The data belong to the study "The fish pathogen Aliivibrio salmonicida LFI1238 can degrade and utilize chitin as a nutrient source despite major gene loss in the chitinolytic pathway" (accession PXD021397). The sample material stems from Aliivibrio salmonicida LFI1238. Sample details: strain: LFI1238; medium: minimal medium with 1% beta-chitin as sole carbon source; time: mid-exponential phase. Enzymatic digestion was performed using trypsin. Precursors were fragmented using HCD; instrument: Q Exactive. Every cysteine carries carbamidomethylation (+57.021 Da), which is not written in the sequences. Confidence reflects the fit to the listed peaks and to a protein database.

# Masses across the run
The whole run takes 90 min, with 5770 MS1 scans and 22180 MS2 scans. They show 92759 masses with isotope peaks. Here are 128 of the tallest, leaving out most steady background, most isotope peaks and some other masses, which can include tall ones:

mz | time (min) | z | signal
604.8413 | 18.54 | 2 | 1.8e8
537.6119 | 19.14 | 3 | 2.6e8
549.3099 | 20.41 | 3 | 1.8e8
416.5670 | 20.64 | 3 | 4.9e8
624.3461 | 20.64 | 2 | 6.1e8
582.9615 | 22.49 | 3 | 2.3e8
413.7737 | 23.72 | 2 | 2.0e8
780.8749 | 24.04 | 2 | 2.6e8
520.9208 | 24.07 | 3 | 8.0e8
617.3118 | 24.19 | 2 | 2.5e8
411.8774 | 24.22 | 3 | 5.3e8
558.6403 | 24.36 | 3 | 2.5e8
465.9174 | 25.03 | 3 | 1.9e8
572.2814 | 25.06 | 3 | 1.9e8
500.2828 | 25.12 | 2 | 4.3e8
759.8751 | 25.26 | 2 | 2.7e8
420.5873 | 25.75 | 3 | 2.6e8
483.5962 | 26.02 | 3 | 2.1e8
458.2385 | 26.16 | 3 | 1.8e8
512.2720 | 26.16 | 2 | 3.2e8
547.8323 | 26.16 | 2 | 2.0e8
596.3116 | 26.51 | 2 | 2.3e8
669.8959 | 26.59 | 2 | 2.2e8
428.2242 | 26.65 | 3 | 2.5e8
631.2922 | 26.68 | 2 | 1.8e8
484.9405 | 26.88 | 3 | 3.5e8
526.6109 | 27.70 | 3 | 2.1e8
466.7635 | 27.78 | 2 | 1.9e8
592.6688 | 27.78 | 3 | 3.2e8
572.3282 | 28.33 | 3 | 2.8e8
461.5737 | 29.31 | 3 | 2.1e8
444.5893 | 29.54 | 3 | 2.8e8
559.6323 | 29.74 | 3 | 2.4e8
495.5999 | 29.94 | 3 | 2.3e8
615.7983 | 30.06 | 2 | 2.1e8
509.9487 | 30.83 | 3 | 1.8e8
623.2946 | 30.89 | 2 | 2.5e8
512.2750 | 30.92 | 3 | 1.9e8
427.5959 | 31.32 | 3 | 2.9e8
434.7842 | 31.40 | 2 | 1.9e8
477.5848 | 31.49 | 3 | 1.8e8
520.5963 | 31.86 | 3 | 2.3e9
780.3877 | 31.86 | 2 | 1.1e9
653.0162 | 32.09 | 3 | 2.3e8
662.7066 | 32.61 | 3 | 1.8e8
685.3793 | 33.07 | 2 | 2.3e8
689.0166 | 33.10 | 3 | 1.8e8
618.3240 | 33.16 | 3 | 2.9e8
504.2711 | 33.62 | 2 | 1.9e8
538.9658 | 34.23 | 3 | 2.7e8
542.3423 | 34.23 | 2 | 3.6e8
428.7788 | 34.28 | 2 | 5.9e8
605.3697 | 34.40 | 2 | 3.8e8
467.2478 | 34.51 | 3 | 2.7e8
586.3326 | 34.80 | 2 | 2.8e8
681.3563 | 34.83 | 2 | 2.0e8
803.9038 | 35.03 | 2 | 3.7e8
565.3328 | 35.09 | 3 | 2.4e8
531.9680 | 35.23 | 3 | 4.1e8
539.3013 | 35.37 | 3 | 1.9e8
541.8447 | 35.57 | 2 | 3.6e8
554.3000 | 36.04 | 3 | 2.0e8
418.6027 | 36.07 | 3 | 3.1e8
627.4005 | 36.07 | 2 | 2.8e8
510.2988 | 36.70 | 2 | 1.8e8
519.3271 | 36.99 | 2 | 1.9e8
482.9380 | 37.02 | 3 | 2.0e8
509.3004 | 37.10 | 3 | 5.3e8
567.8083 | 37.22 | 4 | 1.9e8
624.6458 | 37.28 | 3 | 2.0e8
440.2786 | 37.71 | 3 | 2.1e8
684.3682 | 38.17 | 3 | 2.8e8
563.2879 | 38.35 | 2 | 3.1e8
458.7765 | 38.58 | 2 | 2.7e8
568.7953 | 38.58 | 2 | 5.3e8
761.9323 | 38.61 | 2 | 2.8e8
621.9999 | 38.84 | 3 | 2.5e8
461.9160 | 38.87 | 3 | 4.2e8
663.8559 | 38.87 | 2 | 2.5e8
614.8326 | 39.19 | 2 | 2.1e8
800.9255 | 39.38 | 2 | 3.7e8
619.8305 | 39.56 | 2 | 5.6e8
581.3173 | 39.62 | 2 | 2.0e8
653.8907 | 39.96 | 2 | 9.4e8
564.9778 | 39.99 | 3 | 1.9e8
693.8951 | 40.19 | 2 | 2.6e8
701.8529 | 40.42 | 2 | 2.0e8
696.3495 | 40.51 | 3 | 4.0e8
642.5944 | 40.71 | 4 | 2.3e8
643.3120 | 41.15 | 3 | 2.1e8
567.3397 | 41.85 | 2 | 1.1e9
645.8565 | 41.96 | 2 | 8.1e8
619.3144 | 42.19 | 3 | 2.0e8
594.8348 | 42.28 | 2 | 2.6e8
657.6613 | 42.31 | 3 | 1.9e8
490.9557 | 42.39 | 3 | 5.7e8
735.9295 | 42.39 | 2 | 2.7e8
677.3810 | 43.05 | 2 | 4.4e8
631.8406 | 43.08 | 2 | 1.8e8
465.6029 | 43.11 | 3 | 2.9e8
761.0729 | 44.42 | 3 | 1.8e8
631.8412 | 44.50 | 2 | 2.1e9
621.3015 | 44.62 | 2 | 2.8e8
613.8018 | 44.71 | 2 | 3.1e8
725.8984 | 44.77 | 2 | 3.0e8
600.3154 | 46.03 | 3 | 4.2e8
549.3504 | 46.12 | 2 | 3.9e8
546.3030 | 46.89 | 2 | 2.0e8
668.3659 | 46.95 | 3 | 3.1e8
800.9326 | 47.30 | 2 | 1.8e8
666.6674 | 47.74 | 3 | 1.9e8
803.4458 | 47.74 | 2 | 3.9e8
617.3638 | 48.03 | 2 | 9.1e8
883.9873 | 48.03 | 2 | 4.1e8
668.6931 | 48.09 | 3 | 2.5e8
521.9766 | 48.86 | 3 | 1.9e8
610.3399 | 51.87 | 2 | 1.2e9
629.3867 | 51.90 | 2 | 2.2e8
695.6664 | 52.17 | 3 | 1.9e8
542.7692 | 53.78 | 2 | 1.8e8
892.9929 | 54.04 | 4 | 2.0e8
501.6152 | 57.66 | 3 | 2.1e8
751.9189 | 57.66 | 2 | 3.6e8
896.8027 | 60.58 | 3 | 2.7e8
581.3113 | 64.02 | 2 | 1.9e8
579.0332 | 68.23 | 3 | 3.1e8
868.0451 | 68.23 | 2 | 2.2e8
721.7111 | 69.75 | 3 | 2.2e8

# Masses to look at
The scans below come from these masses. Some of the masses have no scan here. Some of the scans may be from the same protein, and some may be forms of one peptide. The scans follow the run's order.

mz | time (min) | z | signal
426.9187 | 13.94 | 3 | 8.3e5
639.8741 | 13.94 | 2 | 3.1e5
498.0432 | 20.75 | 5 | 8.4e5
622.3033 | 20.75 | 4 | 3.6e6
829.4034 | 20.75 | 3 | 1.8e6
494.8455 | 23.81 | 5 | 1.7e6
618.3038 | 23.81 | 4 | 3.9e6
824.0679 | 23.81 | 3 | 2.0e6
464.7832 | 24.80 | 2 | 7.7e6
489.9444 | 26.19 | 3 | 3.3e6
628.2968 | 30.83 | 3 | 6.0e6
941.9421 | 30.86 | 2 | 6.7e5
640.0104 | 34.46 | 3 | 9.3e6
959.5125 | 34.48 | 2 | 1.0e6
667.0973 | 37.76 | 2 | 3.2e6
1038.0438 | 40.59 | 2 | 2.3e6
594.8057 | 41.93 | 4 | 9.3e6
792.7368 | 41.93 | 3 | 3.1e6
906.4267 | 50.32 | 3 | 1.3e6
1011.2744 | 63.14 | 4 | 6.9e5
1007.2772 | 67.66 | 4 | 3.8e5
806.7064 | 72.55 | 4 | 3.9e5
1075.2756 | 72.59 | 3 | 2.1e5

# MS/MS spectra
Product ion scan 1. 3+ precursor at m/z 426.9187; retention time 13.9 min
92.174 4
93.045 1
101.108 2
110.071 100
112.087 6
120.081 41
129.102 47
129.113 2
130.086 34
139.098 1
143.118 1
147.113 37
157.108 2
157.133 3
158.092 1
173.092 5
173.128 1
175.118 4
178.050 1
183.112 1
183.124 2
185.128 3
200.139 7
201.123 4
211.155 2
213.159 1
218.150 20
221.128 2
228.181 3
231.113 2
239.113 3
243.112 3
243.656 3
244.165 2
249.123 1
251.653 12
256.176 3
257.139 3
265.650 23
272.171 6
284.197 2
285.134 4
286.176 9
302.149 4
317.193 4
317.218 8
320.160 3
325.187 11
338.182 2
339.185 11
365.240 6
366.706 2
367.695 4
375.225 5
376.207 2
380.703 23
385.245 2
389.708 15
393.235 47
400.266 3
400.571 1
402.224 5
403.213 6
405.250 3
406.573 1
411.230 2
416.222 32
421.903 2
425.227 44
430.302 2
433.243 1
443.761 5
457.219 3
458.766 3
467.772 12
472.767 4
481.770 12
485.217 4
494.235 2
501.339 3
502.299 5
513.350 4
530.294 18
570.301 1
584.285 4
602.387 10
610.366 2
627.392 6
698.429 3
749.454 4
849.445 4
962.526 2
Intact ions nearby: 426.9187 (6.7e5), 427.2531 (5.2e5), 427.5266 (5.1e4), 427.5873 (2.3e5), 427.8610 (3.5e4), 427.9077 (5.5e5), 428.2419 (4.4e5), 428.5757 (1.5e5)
Suggested sequence: RVHHFTAIVAK (99%)
Peak identities:
147.11 → y1
218.15 → y2
317.22 → y3
430.30 → y4
501.34 → y5
602.39 → y6
749.45 → y7
443.76 → y8 2+
256.18 → b2
393.24 → b3
530.29 → b4
265.65 → b4 2+
339.19 → b5 2+
389.71 → b6 2+
849.45 → b7
425.23 → b7 2+
962.53 → b8
481.77 → b8 2+
129.10 → y1-H2O
130.09 → y1-NH3
200.14 → y2-H2O
201.12 → y2-NH3
120.08 → b2-NH3 2+
376.21 → b3-NH3
257.14 → b4-NH3 2+
380.70 → b6-H2O 2+
416.22 → b7-H2O 2+
472.77 → b8-H2O 2+
129.11 → a1
228.18 → a2
365.24 → a3
502.30 → a4
157.13 → int. AI-CO
173.09 → int. TA
185.13 → int. AI
213.16 → int. IV
221.13 → int. FT-CO
231.11 → int. FT-H2O
249.12 → int. FT
284.20 → int. AIV
285.13 → int. HF
286.18 → int. TAI
302.15 → int. FTA-H2O
320.16 → int. FTA
385.25 → int. TAIV
433.24 → int. FTAI
457.22 → int. HFTA
101.11 → K immonium
110.07 → H immonium
112.09 → R-NH3 immonium
Another precursor seems to contribute: HTVM(ox)VANLKPR, charge 3, m/z 427.91; its peaks: y1 175.12, b2 239.11, y2 272.17, b3 338.18, y3 400.27, b4 485.22, y4 513.35, b5 584.29, y5 627.39, y6 698.43

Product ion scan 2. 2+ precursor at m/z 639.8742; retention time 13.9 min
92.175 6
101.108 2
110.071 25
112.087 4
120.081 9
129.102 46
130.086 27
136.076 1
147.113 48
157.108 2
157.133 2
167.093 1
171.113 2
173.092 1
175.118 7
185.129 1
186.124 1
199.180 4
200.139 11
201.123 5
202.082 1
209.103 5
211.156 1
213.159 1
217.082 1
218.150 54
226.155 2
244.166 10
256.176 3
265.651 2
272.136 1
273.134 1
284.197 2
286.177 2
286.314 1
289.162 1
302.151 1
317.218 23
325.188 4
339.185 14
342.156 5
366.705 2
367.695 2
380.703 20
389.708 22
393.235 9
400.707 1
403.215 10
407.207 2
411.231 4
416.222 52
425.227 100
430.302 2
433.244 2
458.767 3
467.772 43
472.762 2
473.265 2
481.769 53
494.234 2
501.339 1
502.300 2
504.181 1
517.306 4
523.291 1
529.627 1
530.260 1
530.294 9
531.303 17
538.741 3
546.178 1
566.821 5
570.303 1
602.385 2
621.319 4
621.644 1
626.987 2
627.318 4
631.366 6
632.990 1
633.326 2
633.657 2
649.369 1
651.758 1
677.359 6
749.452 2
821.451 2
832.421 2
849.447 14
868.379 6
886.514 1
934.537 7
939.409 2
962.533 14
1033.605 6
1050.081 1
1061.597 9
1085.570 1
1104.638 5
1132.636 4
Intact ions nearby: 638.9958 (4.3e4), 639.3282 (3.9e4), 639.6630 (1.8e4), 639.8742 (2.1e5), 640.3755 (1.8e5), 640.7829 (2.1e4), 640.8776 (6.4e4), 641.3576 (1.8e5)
Same neutral mass as scan 1, in a different charge state and at about the same time. The peaks in common include scan 1's b8 2+, y1, y2, y3, y4, y5, y6 and y7.
Suggested sequence: RVHHFTAIVAK (99%)
Peak identities:
147.11 → y1
218.15 → y2
317.22 → y3
430.30 → y4
501.34 → y5
602.39 → y6
749.45 → y7
886.51 → y8
256.18 → b2
393.24 → b3
530.29 → b4
677.36 → b5
339.19 → b5 2+
389.71 → b6 2+
849.45 → b7
425.23 → b7 2+
962.53 → b8
481.77 → b8 2+
1061.60 → b9
531.30 → b9 2+
1132.64 → b10
566.82 → b10 2+
129.10 → y1-H2O
130.09 → y1-NH3
200.14 → y2-H2O
201.12 → y2-NH3
1104.64 → y10-H2O
380.70 → b6-H2O 2+
832.42 → b7-NH3
416.22 → b7-H2O 2+
472.76 → b8-H2O 2+
502.30 → a4
649.37 → a5
821.45 → a7
934.54 → a8
1033.61 → a9
631.37 → precursor-NH3 2+
157.13 → int. AI-CO
171.11 → int. VA
173.09 → int. TA
185.13 → int. AI
213.16 → int. IV
284.20 → int. AIV
286.18 → int. TAI
433.24 → int. FTAI
101.11 → K immonium
110.07 → H immonium
112.09 → R-NH3 immonium
120.08 → F immonium

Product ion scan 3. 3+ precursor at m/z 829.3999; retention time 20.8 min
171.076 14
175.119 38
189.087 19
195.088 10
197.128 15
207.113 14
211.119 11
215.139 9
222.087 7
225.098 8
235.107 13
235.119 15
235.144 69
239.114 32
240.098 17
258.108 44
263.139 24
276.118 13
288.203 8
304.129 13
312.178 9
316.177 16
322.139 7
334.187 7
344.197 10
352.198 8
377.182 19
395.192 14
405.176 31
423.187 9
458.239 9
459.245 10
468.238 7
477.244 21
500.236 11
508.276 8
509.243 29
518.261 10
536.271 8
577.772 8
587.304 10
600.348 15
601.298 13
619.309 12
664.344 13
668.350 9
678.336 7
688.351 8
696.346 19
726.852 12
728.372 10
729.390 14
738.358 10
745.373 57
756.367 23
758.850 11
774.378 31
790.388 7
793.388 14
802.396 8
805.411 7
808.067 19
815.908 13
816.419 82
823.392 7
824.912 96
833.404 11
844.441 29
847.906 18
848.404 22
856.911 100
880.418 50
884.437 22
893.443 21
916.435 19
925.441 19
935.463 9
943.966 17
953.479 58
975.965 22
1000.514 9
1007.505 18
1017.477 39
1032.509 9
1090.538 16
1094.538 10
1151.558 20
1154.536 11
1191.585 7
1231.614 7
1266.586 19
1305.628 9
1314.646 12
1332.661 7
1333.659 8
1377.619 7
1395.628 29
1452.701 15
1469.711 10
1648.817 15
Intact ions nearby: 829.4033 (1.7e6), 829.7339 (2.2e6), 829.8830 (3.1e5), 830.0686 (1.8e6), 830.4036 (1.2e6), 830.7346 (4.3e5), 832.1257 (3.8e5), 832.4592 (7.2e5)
Suggested sequence: TSSFLTHPVFNTHHSETQM(ox)LR (99%)
Peak identities:
175.12 → y1
288.20 → y2
664.34 → y5
793.39 → y6
880.42 → y7
1017.48 → y8
509.24 → y8 2+
1154.54 → y9
577.77 → y9 2+
758.85 → y12 2+
856.91 → y14 2+
925.44 → y15 2+
975.97 → y16 2+
1032.51 → y17 2+
189.09 → b2
276.12 → b3
423.19 → b4
536.27 → b5
774.38 → b7
1231.61 → b11
1332.66 → b12
1469.71 → b13
600.35 → y5-CH4SO
729.39 → y6-CH4SO
816.42 → y7-CH4SO
953.48 → y8-CH4SO
477.24 → y8-CH4SO 2+
500.24 → y8-H2O 2+
1090.54 → y9-CH4SO
1191.59 → y10-CH4SO
1305.63 → y11-CH4SO
1648.82 → y14-CH4SO
824.91 → y14-CH4SO 2+
847.91 → y14-H2O 2+
848.40 → y14-NH3 2+
893.44 → y15-CH4SO 2+
916.44 → y15-H2O 2+
943.97 → y16-CH4SO 2+
1000.51 → y17-CH4SO 2+
171.08 → b2-H2O
258.11 → b3-H2O
405.18 → b4-H2O
518.26 → b5-H2O
619.31 → b6-H2O
756.37 → b7-H2O
1314.65 → b12-H2O
1452.70 → b13-NH3
726.85 → b13-NH3 2+
395.19 → a4
508.28 → a5
808.07 → precursor-CH4SO 3+
823.39 → precursor-H2O 3+
304.13 → int. SSF-H2O
322.14 → int. SSF
334.19 → int. HPV
344.20 → int. PVF
352.20 → int. LTH
458.24 → int. PVFN
696.35 → int. PVFNTH
1333.66 → b12 isotope

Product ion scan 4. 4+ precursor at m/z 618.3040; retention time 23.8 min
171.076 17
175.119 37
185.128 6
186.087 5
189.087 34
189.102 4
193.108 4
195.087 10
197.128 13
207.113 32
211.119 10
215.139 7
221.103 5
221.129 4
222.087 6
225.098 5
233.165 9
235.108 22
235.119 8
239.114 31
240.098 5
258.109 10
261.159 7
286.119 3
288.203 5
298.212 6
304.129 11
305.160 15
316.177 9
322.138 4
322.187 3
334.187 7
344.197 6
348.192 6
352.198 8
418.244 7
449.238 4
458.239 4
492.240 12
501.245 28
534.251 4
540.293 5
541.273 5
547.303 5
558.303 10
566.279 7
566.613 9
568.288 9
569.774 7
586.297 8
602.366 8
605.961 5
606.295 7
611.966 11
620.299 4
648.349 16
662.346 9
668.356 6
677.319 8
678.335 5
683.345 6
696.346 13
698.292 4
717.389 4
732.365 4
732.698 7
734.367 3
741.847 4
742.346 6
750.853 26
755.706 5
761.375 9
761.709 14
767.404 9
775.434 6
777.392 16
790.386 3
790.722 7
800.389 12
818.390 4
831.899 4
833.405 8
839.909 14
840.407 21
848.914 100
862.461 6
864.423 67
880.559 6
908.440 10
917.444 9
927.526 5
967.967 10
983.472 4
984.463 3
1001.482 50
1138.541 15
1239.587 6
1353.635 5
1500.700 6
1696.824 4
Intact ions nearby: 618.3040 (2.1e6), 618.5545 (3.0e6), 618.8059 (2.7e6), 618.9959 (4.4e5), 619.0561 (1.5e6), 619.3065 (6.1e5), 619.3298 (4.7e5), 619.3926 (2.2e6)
Compared with scan 3, the neutral mass is about 15.99 Da lighter. Shared peaks include scan 3's b2, y1 and y2. Moved by the same mass, divided by the ion's charge: scan 3's y5 to 648.35, y6 to 777.39, y7 to 864.42, y8 to 1001.48, y8 2+ to 501.25.
Suggested sequence: TSSFLTHPVFNTHHSETQMLR (99%)
Peak identities:
175.12 → y1
288.20 → y2
547.30 → y4
648.35 → y5
777.39 → y6
864.42 → y7
1001.48 → y8
501.25 → y8 2+
1138.54 → y9
569.77 → y9 2+
1239.59 → y10
620.30 → y10 2+
1353.64 → y11
677.32 → y11 2+
1500.70 → y12
750.85 → y12 2+
800.39 → y13 2+
1696.82 → y14
848.91 → y14 2+
566.28 → y14 3+
917.44 → y15 2+
611.97 → y15 3+
967.97 → y16 2+
683.35 → y17 3+
732.37 → y18 3+
761.38 → y19 3+
790.39 → y20 3+
189.09 → b2
983.47 → y8-H2O
984.46 → y8-NH3
492.24 → y8-H2O 2+
741.85 → y12-H2O 2+
742.35 → y12-NH3 2+
839.91 → y14-H2O 2+
840.41 → y14-NH3 2+
908.44 → y15-H2O 2+
171.08 → b2-H2O
258.11 → b3-H2O
197.13 → int. PV
207.11 → int. SF-CO
211.12 → int. TH-CO
215.14 → int. LT
221.10 → int. TH-H2O
225.10 → int. HS
233.17 → int. FL-CO
235.11 → int. SF
235.12 → int. HP
239.11 → int. TH
261.16 → int. FL
304.13 → int. SSF-H2O
322.14 → int. SSF
334.19 → int. HPV
344.20 → int. PVF
348.19 → int. SFL
352.20 → int. LTH
449.24 → int. SFLT
458.24 → int. PVFN
696.35 → int. PVFNTH
566.61 → y14 3+ isotope
732.70 → y18 3+ isotope
761.71 → y19 3+ isotope
790.72 → y20 3+ isotope

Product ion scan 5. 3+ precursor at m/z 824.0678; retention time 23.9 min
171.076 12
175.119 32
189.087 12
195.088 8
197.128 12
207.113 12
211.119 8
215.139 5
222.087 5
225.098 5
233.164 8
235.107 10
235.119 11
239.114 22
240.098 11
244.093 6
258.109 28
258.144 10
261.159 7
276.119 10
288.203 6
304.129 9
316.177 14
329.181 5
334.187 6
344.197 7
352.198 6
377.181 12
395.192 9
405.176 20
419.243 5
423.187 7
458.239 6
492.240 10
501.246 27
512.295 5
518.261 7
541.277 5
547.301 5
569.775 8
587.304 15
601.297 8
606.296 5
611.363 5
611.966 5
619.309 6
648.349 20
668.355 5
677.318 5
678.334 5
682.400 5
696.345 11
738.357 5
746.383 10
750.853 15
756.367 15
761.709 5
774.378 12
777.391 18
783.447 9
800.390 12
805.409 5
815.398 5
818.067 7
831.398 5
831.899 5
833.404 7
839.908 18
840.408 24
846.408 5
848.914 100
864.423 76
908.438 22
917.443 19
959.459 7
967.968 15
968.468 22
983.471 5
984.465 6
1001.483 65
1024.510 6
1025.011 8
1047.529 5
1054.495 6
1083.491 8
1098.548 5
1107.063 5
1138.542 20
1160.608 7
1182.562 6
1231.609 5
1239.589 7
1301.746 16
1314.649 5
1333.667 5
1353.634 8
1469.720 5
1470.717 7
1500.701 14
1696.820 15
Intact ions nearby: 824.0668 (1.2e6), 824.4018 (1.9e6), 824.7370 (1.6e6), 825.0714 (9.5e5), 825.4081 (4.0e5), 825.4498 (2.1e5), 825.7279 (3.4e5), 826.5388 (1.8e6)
The same neutral mass as scan 4, in a different charge state and at about the same time. The peaks in common include that scan's y11 2+, y12, y12 2+, y13 2+, y14, y14 2+, y15 2+ and y16 2+.
Suggested sequence: TSSFLTHPVFNTHHSETQMLR (99%)
Peak identities:
175.12 → y1
288.20 → y2
419.24 → y3
547.30 → y4
648.35 → y5
777.39 → y6
864.42 → y7
1001.48 → y8
501.25 → y8 2+
1138.54 → y9
569.78 → y9 2+
1239.59 → y10
1353.63 → y11
677.32 → y11 2+
1500.70 → y12
750.85 → y12 2+
800.39 → y13 2+
1696.82 → y14
848.91 → y14 2+
917.44 → y15 2+
967.97 → y16 2+
1024.51 → y17 2+
189.09 → b2
276.12 → b3
423.19 → b4
774.38 → b7
1231.61 → b11
1469.72 → b13
846.41 → y7-H2O
983.47 → y8-H2O
492.24 → y8-H2O 2+
839.91 → y14-H2O 2+
840.41 → y14-NH3 2+
908.44 → y15-H2O 2+
959.46 → y16-NH3 2+
171.08 → b2-H2O
258.11 → b3-H2O
405.18 → b4-H2O
518.26 → b5-H2O
619.31 → b6-H2O
756.37 → b7-H2O
1314.65 → b12-H2O
1083.49 → b19-NH3 2+
395.19 → a4
746.38 → a7
818.07 → precursor-H2O 3+
197.13 → int. PV
207.11 → int. SF-CO
211.12 → int. TH-CO
215.14 → int. LT
225.10 → int. HS
233.16 → int. FL-CO
235.11 → int. SF
235.12 → int. HP
239.11 → int. TH
261.16 → int. FL
334.19 → int. HPV
344.20 → int. PVF
352.20 → int. LTH
458.24 → int. PVFN
696.35 → int. PVFNTH
968.47 → y16 2+ isotope
984.47 → y8-H2O isotope
1025.01 → y17 2+ isotope
1470.72 → b13 isotope

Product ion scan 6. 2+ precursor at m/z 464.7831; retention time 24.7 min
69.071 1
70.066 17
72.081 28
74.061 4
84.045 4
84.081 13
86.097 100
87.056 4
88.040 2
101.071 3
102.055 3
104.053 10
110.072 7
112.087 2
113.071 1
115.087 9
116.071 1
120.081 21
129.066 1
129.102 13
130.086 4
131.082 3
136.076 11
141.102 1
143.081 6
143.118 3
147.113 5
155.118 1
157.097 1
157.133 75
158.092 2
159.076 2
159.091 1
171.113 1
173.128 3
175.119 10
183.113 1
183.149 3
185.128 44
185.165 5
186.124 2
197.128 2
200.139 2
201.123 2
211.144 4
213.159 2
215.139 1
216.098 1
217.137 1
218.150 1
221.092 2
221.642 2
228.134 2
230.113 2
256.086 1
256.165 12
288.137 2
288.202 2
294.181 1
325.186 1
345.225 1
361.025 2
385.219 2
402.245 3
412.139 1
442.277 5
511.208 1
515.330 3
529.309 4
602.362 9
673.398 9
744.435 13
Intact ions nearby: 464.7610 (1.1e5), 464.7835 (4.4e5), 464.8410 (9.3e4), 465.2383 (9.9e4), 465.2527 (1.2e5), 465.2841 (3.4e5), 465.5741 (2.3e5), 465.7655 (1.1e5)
Suggested sequence: ALAASINLR (99%)
Peak identities:
175.12 → y1
288.20 → y2
402.25 → y3
515.33 → y4
602.36 → y5
673.40 → y6
744.44 → y7
185.13 → b2
256.17 → b3
158.09 → y1-NH3
385.22 → y3-NH3
157.13 → a2
115.09 → int. AA-CO
131.08 → int. AS-CO
143.08 → int. AA
159.08 → int. AS
173.13 → int. SI-CO
183.11 → int. SI-H2O
200.14 → int. IN-CO
201.12 → int. SI
228.13 → int. IN
230.11 → int. AAS
86.10 → L/I immonium
87.06 → N immonium
112.09 → R-NH3 immonium

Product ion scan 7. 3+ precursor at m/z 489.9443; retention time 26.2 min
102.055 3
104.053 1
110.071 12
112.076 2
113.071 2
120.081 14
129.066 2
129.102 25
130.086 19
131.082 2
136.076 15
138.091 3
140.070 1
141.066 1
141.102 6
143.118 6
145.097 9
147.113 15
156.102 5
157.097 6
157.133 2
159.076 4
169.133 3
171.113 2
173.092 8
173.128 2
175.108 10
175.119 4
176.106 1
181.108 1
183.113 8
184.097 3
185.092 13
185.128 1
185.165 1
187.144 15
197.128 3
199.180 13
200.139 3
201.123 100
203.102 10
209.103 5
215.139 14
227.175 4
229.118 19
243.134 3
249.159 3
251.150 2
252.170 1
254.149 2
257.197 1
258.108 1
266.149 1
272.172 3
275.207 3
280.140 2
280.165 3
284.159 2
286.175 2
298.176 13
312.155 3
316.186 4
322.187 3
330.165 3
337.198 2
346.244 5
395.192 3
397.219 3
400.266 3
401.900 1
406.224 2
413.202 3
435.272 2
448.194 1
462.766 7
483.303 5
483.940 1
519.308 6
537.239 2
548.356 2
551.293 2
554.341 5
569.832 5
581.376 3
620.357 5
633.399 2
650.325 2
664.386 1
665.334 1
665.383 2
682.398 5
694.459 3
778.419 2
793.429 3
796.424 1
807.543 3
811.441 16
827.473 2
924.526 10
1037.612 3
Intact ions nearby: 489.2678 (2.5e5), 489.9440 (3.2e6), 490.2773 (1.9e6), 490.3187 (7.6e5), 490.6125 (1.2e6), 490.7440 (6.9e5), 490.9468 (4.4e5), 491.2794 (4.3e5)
Suggested sequence: DLTTLIEQAHAKK (99%)
Peak identities:
147.11 → y1
275.21 → y2
346.24 → y3
483.30 → y4
554.34 → y5
682.40 → y6
811.44 → y7
406.22 → y7 2+
924.53 → y8
462.77 → y8 2+
1037.61 → y9
519.31 → y9 2+
569.83 → y10 2+
620.36 → y11 2+
229.12 → b2
330.17 → b3
129.10 → y1-H2O
130.09 → y1-NH3
257.20 → y2-H2O
793.43 → y7-H2O
397.22 → y7-H2O 2+
312.16 → b3-H2O
413.20 → b4-H2O
201.12 → a2
483.94 → precursor-H2O 3+
175.11 → int. TT-CO
181.11 → int. AH-CO
185.09 → int. TT-H2O
187.14 → int. LT-CO
197.13 → int. LT-H2O
199.18 → int. LI-CO
200.14 → int. AK
203.10 → int. TT
209.10 → int. AH
215.14 → int. LT
227.18 → int. LI
243.13 → int. IE
258.11 → int. EQ
280.14 → int. AHA
298.18 → int. LTT-H2O
316.19 → int. LTT
337.20 → int. HAK
102.06 → E immonium
110.07 → H immonium

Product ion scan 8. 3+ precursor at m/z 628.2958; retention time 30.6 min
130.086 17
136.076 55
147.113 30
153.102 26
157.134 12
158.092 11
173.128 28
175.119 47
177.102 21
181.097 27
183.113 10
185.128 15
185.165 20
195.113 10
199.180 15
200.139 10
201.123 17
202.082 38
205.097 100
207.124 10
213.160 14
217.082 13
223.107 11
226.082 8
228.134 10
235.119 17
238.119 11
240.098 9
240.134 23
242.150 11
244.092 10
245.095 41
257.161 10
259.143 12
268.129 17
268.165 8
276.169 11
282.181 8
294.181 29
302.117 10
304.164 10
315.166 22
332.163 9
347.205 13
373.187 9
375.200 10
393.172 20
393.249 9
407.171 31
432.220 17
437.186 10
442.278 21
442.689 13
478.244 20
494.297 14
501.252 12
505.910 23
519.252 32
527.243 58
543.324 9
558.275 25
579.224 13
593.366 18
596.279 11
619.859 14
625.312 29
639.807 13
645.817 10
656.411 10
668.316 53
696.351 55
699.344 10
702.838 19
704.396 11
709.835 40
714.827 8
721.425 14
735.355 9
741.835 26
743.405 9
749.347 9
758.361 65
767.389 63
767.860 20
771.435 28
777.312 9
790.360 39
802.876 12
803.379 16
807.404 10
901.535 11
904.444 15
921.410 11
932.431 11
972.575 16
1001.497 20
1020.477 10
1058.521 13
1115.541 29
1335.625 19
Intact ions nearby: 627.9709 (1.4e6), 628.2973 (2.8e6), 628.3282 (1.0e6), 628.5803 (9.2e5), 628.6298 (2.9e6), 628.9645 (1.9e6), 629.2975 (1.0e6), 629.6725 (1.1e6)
Suggested sequence: FGVPM(ox)GYGGPHAAFMATR (99%)
Peak identities:
175.12 → y1
276.17 → y2
347.21 → y3
478.24 → y4
625.31 → y5
696.35 → y6
767.39 → y7
904.44 → y8
1001.50 → y9
501.25 → y9 2+
1058.52 → y10
1115.54 → y11
558.28 → y11 2+
639.81 → y12 2+
1335.63 → y13
668.32 → y13 2+
741.84 → y14 2+
790.36 → y15 2+
527.24 → y15 3+
205.10 → b2
304.16 → b3
158.09 → y1-NH3
259.14 → y2-NH3
709.84 → y14-CH4SO 2+
758.36 → y15-CH4SO 2+
177.10 → a2
302.12 → int. PM(ox)G
579.22 → int. PM(ox)GYGG
136.08 → Y immonium
Another precursor seems to contribute: IAM(ox)PHARPEDGVNEAALQVTVFK, charge 4, m/z 628.08; its peaks: y1 147.11, b2 185.13, y2 294.18, b3 332.16, y3 393.25, y4 494.30, y5 593.37, y6 721.43

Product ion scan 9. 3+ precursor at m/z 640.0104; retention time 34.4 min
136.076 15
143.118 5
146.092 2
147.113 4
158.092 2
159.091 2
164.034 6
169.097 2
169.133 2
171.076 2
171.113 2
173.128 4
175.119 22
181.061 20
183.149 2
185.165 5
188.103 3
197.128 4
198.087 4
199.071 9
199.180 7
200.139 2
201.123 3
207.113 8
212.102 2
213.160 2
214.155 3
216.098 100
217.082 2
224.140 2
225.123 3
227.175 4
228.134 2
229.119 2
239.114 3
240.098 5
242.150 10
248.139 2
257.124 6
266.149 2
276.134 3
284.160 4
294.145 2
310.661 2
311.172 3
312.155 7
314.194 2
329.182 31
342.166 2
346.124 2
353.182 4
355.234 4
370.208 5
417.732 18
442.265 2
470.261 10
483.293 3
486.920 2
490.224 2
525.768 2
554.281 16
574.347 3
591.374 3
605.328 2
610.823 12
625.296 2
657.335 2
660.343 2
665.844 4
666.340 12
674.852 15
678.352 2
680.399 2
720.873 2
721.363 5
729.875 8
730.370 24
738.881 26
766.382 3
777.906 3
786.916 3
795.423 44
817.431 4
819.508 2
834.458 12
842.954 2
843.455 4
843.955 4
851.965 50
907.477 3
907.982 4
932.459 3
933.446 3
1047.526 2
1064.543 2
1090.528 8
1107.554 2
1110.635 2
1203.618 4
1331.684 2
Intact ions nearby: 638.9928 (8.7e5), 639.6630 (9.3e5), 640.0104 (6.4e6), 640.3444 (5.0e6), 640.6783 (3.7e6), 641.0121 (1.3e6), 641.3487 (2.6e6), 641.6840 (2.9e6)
Suggested sequence: SQLLQQLGTDNEFIRR (99%)
Peak identities:
175.12 → y1
591.37 → y4
834.46 → y6
417.73 → y6 2+
525.77 → y8 2+
1107.55 → y9
554.28 → y9 2+
610.82 → y10 2+
674.85 → y11 2+
738.88 → y12 2+
795.42 → y13 2+
851.97 → y14 2+
216.10 → b2
329.18 → b3
442.27 → b4
158.09 → y1-NH3
314.19 → y2-NH3
574.35 → y4-NH3
817.43 → y6-NH3
932.46 → y7-NH3
1090.53 → y9-NH3
1203.62 → y10-NH3
665.84 → y11-H2O 2+
666.34 → y11-NH3 2+
729.88 → y12-H2O 2+
730.37 → y12-NH3 2+
786.92 → y13-NH3 2+
842.95 → y14-H2O 2+
843.46 → y14-NH3 2+
907.48 → y15-NH3 2+
198.09 → b2-H2O
199.07 → b2-NH3
311.17 → b3-H2O
312.16 → b3-NH3
188.10 → a2
143.12 → int. LG-CO
171.11 → int. LG
199.18 → int. LL-CO
214.16 → int. QL-CO
217.08 → int. TD
227.18 → int. LL
242.15 → int. QL
257.12 → int. QQ
355.23 → int. QLL
370.21 → int. LQQ
483.29 → int. QLLQ
843.96 → y14-NH3 2+ isotope
907.98 → y15-NH3 2+ isotope

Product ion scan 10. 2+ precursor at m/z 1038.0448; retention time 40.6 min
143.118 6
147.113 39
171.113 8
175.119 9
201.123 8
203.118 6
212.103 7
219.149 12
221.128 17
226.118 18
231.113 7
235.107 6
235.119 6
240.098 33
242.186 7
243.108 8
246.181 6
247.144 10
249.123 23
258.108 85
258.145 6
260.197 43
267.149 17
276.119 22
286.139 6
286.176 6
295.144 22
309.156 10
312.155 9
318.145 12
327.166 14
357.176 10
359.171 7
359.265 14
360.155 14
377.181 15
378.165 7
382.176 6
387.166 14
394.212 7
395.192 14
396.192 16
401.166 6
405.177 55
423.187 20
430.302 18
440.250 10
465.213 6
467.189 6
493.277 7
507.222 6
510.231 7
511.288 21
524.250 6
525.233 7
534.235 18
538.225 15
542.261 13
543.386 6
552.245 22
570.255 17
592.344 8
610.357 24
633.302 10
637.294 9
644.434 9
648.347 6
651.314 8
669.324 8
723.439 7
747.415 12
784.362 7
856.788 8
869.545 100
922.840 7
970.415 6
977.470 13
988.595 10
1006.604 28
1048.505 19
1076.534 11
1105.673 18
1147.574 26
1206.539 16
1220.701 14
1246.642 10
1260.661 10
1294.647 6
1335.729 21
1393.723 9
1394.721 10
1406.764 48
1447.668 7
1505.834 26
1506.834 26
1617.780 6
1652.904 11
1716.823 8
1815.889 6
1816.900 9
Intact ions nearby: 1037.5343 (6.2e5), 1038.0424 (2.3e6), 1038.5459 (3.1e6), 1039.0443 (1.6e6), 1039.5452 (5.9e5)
Suggested sequence: SSTFFVADDVHPQTLAVIK (99%)
Peak identities:
147.11 → y1
260.20 → y2
359.27 → y3
430.30 → y4
543.39 → y5
644.43 → y6
869.55 → y8
1006.60 → y9
1105.67 → y10
1220.70 → y11
1335.73 → y12
1406.76 → y13
1505.83 → y14
1652.90 → y15
276.12 → b3
423.19 → b4
570.26 → b5
669.32 → b6
970.42 → b9
1206.54 → b11
1716.82 → b16
1815.89 → b17
242.19 → y2-H2O
988.60 → y9-H2O
258.11 → b3-H2O
405.18 → b4-H2O
552.25 → b5-H2O
651.31 → b6-H2O
395.19 → a4
542.26 → a5
143.12 → int. VA-CO
171.11 → int. VA
219.15 → int. FV-CO
221.13 → int. TF-CO
226.12 → int. PQ
231.11 → int. TF-H2O
235.12 → int. HP
247.14 → int. FV
249.12 → int. TF
267.15 → int. FF-CO
286.14 → int. VAD
286.18 → int. TLA
295.14 → int. FF
309.16 → int. PQT-H2O
327.17 → int. PQT
394.21 → int. FFV
396.19 → int. TFF
401.17 → int. VADD
440.25 → int. PQTL
467.19 → int. DDVH
511.29 → int. PQTLA
610.36 → int. PQTLAV
1506.83 → y14 isotope
1816.90 → b17 isotope

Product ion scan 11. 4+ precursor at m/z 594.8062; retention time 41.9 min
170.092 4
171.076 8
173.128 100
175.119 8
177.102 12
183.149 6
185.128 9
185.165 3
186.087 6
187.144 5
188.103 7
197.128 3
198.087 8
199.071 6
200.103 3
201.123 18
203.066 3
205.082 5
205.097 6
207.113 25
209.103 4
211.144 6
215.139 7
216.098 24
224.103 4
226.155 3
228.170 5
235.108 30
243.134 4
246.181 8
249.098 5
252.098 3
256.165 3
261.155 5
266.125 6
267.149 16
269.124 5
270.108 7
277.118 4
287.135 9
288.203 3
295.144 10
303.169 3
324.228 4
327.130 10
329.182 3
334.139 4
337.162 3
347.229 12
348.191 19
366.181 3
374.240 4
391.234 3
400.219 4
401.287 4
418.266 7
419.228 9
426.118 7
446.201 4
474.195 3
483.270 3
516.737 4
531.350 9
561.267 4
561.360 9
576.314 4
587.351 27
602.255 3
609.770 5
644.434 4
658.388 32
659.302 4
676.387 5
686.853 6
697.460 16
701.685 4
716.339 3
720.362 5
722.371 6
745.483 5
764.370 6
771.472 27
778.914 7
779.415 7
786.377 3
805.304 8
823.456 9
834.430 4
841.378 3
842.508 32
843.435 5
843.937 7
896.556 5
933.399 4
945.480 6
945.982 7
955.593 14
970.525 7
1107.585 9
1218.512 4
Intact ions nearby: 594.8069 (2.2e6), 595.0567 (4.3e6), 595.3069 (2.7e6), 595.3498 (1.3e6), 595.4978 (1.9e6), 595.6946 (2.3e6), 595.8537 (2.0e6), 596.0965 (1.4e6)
Suggested sequence: SLQSAGFELAHQHFFDTLTVK (99%)
Peak identities:
246.18 → y2
347.23 → y3
561.36 → y5
676.39 → y6
823.46 → y7
970.53 → y8
1107.59 → y9
686.85 → y11 2+
722.37 → y12 2+
778.91 → y13 2+
843.44 → y14 2+
945.48 → y16 2+
201.12 → b2
329.18 → b3
228.17 → y2-H2O
834.43 → y14-H2O 2+
173.13 → a2
198.09 → int. SAG-H2O
216.10 → int. SAG
269.12 → int. QSA-H2O
287.14 → int. QSA
334.14 → int. GFE
337.16 → int. AHQ
400.22 → int. LQSA
779.42 → y13 2+ isotope
843.94 → y14 2+ isotope
945.98 → y16 2+ isotope
Another precursor seems to contribute: SDFPKGDYETLIASIK, charge 3, m/z 595.31; its peaks: b2 203.07, y4 418.27, y5 531.35, y6 644.43, y7 745.48

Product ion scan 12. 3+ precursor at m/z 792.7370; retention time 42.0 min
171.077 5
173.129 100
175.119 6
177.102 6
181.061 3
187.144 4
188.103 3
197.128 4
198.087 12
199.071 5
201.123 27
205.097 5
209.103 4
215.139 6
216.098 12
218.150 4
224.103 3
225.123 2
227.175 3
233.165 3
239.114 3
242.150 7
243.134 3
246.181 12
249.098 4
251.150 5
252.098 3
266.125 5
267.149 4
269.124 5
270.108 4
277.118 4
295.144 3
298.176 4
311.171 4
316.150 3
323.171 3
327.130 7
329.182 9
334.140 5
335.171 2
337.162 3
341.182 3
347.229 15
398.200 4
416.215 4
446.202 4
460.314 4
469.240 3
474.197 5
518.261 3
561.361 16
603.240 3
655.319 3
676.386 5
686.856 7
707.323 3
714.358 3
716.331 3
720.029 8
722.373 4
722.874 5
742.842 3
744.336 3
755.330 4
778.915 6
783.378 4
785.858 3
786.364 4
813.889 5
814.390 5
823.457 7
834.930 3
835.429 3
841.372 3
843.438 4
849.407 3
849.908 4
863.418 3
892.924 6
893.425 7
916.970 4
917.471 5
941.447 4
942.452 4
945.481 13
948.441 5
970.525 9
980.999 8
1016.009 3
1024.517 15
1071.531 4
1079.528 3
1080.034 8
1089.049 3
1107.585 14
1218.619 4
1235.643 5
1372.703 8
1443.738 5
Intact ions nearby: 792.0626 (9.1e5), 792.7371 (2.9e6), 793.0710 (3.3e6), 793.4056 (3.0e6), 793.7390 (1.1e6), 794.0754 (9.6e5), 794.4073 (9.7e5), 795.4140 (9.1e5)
Same neutral mass as scan 11, in a different charge state and at about the same time. Recurring here: scan 11's y7, y8, y9, y11 2+, y12 2+, y13 2+, y14 2+ and y16 2+.
Suggested sequence: SLQSAGFELAHQHFFDTLTVK (99%)
Peak identities:
246.18 → y2
347.23 → y3
460.31 → y4
561.36 → y5
676.39 → y6
823.46 → y7
970.53 → y8
1107.59 → y9
1235.64 → y10
1372.70 → y11
686.86 → y11 2+
1443.74 → y12
722.37 → y12 2+
778.92 → y13 2+
843.44 → y14 2+
916.97 → y15 2+
945.48 → y16 2+
981.00 → y17 2+
1024.52 → y18 2+
201.12 → b2
329.18 → b3
416.22 → b4
1218.62 → y10-NH3
834.93 → y14-NH3 2+
1016.01 → y18-NH3 2+
1080.03 → y19-NH3 2+
311.17 → b3-H2O
398.20 → b4-H2O
469.24 → b5-H2O
173.13 → a2
177.10 → int. GF-CO
187.14 → int. TL-CO
188.10 → int. QS-CO
197.13 → int. TL-H2O
198.09 → int. QS-H2O
205.10 → int. GF
209.10 → int. AH
215.14 → int. TL
216.10 → int. QS
225.12 → int. EL-H2O
242.15 → int. LQ
243.13 → int. EL
266.13 → int. HQ
267.15 → int. FF-CO
277.12 → int. FE
295.14 → int. FF
334.14 → int. GFE
337.16 → int. AHQ
722.87 → y12 2+ isotope
835.43 → y14-NH3 2+ isotope
917.47 → y15 2+ isotope

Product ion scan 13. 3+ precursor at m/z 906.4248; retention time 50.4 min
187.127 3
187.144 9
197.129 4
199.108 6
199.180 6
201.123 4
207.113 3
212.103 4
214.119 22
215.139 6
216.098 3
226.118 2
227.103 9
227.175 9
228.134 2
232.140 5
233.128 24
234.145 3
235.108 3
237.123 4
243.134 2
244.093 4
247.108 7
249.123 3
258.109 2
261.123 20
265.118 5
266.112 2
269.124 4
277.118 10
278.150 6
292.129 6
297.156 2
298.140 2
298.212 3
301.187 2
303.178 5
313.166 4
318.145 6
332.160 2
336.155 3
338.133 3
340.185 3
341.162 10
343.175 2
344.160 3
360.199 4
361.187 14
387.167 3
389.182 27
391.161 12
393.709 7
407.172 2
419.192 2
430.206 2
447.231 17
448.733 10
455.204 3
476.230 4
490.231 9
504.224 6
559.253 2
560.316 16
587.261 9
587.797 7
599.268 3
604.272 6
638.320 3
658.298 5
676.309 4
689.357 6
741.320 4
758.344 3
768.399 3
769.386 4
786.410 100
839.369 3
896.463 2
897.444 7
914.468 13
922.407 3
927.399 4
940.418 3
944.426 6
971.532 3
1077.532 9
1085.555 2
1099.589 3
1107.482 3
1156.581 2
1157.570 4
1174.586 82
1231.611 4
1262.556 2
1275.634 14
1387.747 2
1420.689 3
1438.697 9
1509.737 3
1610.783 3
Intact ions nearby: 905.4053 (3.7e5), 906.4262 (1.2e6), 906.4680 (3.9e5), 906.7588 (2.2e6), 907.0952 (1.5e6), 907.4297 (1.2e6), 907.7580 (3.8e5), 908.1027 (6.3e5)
Suggested sequence: NVFENPGWYTAYTPYQPEISQGR (99%)
Peak identities:
232.14 → y2
360.20 → y3
447.23 → y4
560.32 → y5
689.36 → y6
786.41 → y7
393.71 → y7 2+
914.47 → y8
1077.53 → y9
1174.59 → y10
587.80 → y10 2+
1275.63 → y11
638.32 → y11 2+
1438.70 → y12
1509.74 → y13
1610.78 → y14
214.12 → b2
361.19 → b3
490.23 → b4
604.27 → b5
758.34 → b7
944.43 → b8
1107.48 → b9
430.21 → y4-NH3
768.40 → y7-H2O
769.39 → y7-NH3
896.46 → y8-H2O
897.44 → y8-NH3
448.73 → y8-H2O 2+
1156.58 → y10-H2O
1420.69 → y12-H2O
343.18 → b3-H2O
344.16 → b3-NH3
741.32 → b7-NH3
927.40 → b8-NH3
1262.56 → b11-NH3
199.11 → int. TP
201.12 → int. IS
207.11 → int. AY-CO
212.10 → int. NP
215.14 → int. EI-CO
216.10 → int. SQ
226.12 → int. QP
227.10 → int. PE
233.13 → int. PY-CO
235.11 → int. AY
237.12 → int. YT-CO
243.13 → int. EI
244.09 → int. EN
247.11 → int. YT-H2O
249.12 → int. FE-CO
261.12 → int. PY
265.12 → int. YT
269.12 → int. NPG
277.12 → int. FE
292.13 → int. YQ
318.15 → int. YTA-H2O
336.16 → int. YTA
340.19 → int. PEI
341.16 → int. PGW
389.18 → int. PYQ
391.16 → int. FEN
407.17 → int. GWY
455.20 → int. NPGW
504.22 → int. PGWY
676.31 → int. PGWYTA

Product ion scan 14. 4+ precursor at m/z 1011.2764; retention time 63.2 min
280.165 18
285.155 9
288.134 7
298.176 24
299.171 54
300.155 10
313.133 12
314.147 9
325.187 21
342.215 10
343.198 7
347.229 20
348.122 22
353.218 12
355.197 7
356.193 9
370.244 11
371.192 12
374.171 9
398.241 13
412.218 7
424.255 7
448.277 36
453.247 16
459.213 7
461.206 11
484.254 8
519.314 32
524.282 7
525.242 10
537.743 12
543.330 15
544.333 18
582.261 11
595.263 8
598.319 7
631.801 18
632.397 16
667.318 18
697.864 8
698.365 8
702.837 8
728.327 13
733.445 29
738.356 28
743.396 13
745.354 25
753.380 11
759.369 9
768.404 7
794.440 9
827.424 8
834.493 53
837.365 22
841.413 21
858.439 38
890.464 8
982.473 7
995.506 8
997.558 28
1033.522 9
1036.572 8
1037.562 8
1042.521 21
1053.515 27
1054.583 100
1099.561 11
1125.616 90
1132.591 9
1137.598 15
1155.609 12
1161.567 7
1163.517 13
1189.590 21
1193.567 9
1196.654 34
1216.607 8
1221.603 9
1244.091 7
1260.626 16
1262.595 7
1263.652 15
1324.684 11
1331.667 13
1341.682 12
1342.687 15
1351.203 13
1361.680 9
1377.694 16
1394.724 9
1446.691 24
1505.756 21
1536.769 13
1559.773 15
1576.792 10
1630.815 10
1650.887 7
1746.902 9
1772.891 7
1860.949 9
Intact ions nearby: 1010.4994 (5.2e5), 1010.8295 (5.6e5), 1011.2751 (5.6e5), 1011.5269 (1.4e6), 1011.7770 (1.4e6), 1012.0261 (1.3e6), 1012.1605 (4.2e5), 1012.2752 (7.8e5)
Suggested sequence: LNAVAEM(ox)LPVTWPEFGGIHPFAPLNQAAGYTTLATSLK (90%)
Peak identities:
347.23 → y3
448.28 → y4
519.31 → y5
632.40 → y6
733.45 → y7
834.49 → y8
997.56 → y9
1054.58 → y10
1125.62 → y11
1196.65 → y12
1351.20 → y26 2+
299.17 → b3
398.24 → b4
598.32 → b6
745.35 → b7
858.44 → b8
1155.61 → b11
1341.68 → b12
1036.57 → y10-H2O
1342.69 → y26-NH3 2+
728.33 → b7-NH3
794.44 → b8-CH4SO
841.41 → b8-NH3
1137.60 → b11-H2O
370.24 → a4
280.17 → int. PVT-H2O
285.16 → int. NAV
288.13 → int. TW
298.18 → int. PVT
300.16 → int. VAE
314.15 → int. NQA
325.19 → int. PLN
348.12 → int. AEM(ox)
356.19 → int. LNQ
371.19 → int. AVAE
374.17 → int. PEF
453.25 → int. PLNQ
461.21 → int. AEM(ox)L
484.25 → int. PVTW
524.28 → int. PLNQA

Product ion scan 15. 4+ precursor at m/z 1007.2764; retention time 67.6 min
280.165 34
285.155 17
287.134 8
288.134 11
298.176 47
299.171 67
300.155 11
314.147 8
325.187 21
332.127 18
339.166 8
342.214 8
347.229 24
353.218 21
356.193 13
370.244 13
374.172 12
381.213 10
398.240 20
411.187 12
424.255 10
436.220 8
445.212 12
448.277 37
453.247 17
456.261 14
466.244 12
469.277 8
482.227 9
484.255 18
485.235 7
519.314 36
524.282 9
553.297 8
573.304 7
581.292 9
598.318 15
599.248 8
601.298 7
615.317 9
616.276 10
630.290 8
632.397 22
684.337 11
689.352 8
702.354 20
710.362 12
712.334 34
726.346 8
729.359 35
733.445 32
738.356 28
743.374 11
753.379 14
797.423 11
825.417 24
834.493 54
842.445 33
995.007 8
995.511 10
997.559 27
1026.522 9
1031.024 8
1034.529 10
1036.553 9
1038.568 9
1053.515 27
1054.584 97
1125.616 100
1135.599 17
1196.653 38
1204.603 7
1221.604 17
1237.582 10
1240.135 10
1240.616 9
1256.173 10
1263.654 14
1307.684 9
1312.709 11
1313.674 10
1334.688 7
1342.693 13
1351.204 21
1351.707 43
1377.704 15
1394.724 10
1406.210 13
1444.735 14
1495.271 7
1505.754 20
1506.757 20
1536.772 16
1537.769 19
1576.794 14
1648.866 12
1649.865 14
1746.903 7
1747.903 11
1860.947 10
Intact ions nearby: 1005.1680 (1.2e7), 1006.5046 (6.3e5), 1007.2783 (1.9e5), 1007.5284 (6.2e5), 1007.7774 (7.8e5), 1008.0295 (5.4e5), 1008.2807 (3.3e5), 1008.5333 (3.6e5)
Against scan 14, the neutral mass is about 16.00 Da lighter. Recurring here: scan 14's y6, y7, y8, y9, y10, y11, y12 and y26 2+. Shifted by that mass: that scan's b7 to 729.36, b8 to 842.45.
Suggested sequence: LNAVAEMLPVTWPEFGGIHPFAPLNQAAGYTTLATSLK (99%)
Peak identities:
347.23 → y3
448.28 → y4
519.31 → y5
632.40 → y6
733.45 → y7
834.49 → y8
997.56 → y9
1054.58 → y10
1125.62 → y11
1196.65 → y12
1351.20 → y26 2+
299.17 → b3
398.24 → b4
469.28 → b5
598.32 → b6
729.36 → b7
842.45 → b8
1038.57 → b10
381.21 → b4-NH3
581.29 → b6-NH3
712.33 → b7-NH3
825.42 → b8-NH3
1307.68 → b12-H2O
1342.69 → b25-H2O 2+
1506.76 → b29-NH3 2+
370.24 → a4
280.17 → int. PVT-H2O
285.16 → int. NAV
288.13 → int. TW
298.18 → int. PVT
300.16 → int. VAE
314.15 → int. NQA
325.19 → int. PLN
332.13 → int. AEM
356.19 → int. LNQ
374.17 → int. EML
445.21 → int. AEML
453.25 → int. PLNQ
484.26 → int. PVTW
524.28 → int. PLNQA
601.30 → int. PEFGGI
1351.71 → y26 2+ isotope

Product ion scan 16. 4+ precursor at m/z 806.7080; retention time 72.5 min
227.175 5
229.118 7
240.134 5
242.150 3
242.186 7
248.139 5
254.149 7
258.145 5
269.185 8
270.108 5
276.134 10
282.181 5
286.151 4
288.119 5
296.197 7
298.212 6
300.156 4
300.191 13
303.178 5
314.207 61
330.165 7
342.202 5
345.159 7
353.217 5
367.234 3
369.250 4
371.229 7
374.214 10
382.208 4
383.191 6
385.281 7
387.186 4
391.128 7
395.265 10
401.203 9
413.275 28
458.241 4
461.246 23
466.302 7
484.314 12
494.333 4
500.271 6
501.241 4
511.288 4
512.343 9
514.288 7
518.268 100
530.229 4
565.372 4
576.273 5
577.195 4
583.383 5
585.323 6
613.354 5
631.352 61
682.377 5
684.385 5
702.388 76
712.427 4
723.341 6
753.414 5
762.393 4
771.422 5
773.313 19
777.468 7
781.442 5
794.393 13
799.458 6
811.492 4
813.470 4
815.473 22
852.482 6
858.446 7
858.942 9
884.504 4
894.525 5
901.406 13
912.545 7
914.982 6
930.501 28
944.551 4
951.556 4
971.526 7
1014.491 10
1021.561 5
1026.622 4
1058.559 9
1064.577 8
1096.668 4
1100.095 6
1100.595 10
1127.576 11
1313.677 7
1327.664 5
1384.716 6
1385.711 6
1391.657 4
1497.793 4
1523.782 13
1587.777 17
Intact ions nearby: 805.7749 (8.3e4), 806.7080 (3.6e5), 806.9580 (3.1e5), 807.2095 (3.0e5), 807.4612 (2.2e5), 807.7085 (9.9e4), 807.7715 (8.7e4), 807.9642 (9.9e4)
Suggested sequence: TLVVVATDLLASVLLKPVGEM(ox)GADIAIGSAQR (99%)
Peak identities:
303.18 → y2
374.21 → y3
461.25 → y4
518.27 → y5
631.35 → y6
702.39 → y7
815.47 → y8
930.50 → y9
1058.56 → y11
1391.66 → y14
1587.78 → y16
794.39 → y16 2+
858.45 → y17 2+
914.98 → y18 2+
971.53 → y19 2+
1064.58 → y21 2+
1100.10 → y22 2+
771.42 → y23 3+
314.21 → b3
413.28 → b4
512.34 → b5
583.38 → b6
799.46 → b8
912.55 → b9
1096.67 → b11
286.15 → y2-NH3
501.24 → y5-NH3
684.39 → y7-H2O
1327.66 → y14-CH4SO
1523.78 → y16-CH4SO
762.39 → y16-CH4SO 2+
296.20 → b3-H2O
395.27 → b4-H2O
494.33 → b5-H2O
565.37 → b6-H2O
781.44 → b8-H2O
894.53 → b9-H2O
385.28 → a4
227.18 → int. LL
229.12 → int. DL
240.13 → int. ASV-H2O
242.15 → int. AIG
242.19 → int. LK
254.15 → int. PVG
258.15 → int. ASV
270.11 → int. ATD-H2O
282.18 → int. SVL-H2O
288.12 → int. ATD
298.21 → int. VVV
300.16 → int. ADI
300.19 → int. SVL
330.17 → int. TDL
342.20 → int. DLL
369.25 → int. VVVA
371.23 → int. VVAT
383.19 → int. PVGE
387.19 → int. VATD
391.13 → int. GEM(ox)G
401.20 → int. ATDL
530.23 → int. PVGEM(ox)
858.94 → y17 2+ isotope
1100.60 → y22 2+ isotope

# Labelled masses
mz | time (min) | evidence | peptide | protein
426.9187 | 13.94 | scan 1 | RVHHFTAIVAK | gcvP
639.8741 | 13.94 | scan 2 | RVHHFTAIVAK | gcvP
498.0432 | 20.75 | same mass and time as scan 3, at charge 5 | TSSFLTHPVFNTHHSETQM(ox)LR | gcvP
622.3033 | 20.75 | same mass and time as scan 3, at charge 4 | TSSFLTHPVFNTHHSETQM(ox)LR | gcvP
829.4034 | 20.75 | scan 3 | TSSFLTHPVFNTHHSETQM(ox)LR | gcvP
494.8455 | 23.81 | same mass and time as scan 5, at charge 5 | TSSFLTHPVFNTHHSETQMLR | gcvP
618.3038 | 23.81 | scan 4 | TSSFLTHPVFNTHHSETQMLR | gcvP
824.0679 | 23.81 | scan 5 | TSSFLTHPVFNTHHSETQMLR | gcvP
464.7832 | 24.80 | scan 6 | ALAASINLR | gcvP
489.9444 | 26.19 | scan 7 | DLTTLIEQAHAKK | gcvP
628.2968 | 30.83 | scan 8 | FGVPM(ox)GYGGPHAAFMATR | gcvP
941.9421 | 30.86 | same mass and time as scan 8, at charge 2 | FGVPM(ox)GYGGPHAAFMATR | gcvP
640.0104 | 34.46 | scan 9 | SQLLQQLGTDNEFIRR | gcvP
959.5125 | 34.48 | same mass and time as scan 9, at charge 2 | SQLLQQLGTDNEFIRR | gcvP
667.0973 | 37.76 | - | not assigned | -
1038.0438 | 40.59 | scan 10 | SSTFFVADDVHPQTLAVIK | gcvP
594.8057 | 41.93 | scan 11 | SLQSAGFELAHQHFFDTLTVK | gcvP
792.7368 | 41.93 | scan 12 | SLQSAGFELAHQHFFDTLTVK | gcvP
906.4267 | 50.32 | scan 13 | NVFENPGWYTAYTPYQPEISQGR | gcvP
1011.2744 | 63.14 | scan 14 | LNAVAEM(ox)LPVTWPEFGGIHPFAPLNQAAGYTTLATSLK | gcvP
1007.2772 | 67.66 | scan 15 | LNAVAEMLPVTWPEFGGIHPFAPLNQAAGYTTLATSLK | gcvP
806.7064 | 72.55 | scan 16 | TLVVVATDLLASVLLKPVGEM(ox)GADIAIGSAQR | gcvP
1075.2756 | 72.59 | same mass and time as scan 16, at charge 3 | TLVVVATDLLASVLLKPVGEM(ox)GADIAIGSAQR | gcvP

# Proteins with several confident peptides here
- Scans 1, 2, 3, 4, 5, 6, 7, 8, 9, 10, 11, 12, 13, 14, 15 and 16: 11 peptides of Glycine dehydrogenase (decarboxylating) (gcvP, B6ES35). These scans cover residues 2-17, 101-123, 169-187, 226-288, 361-392, 404-412, 467-487 and 513-550 of its 955 residues.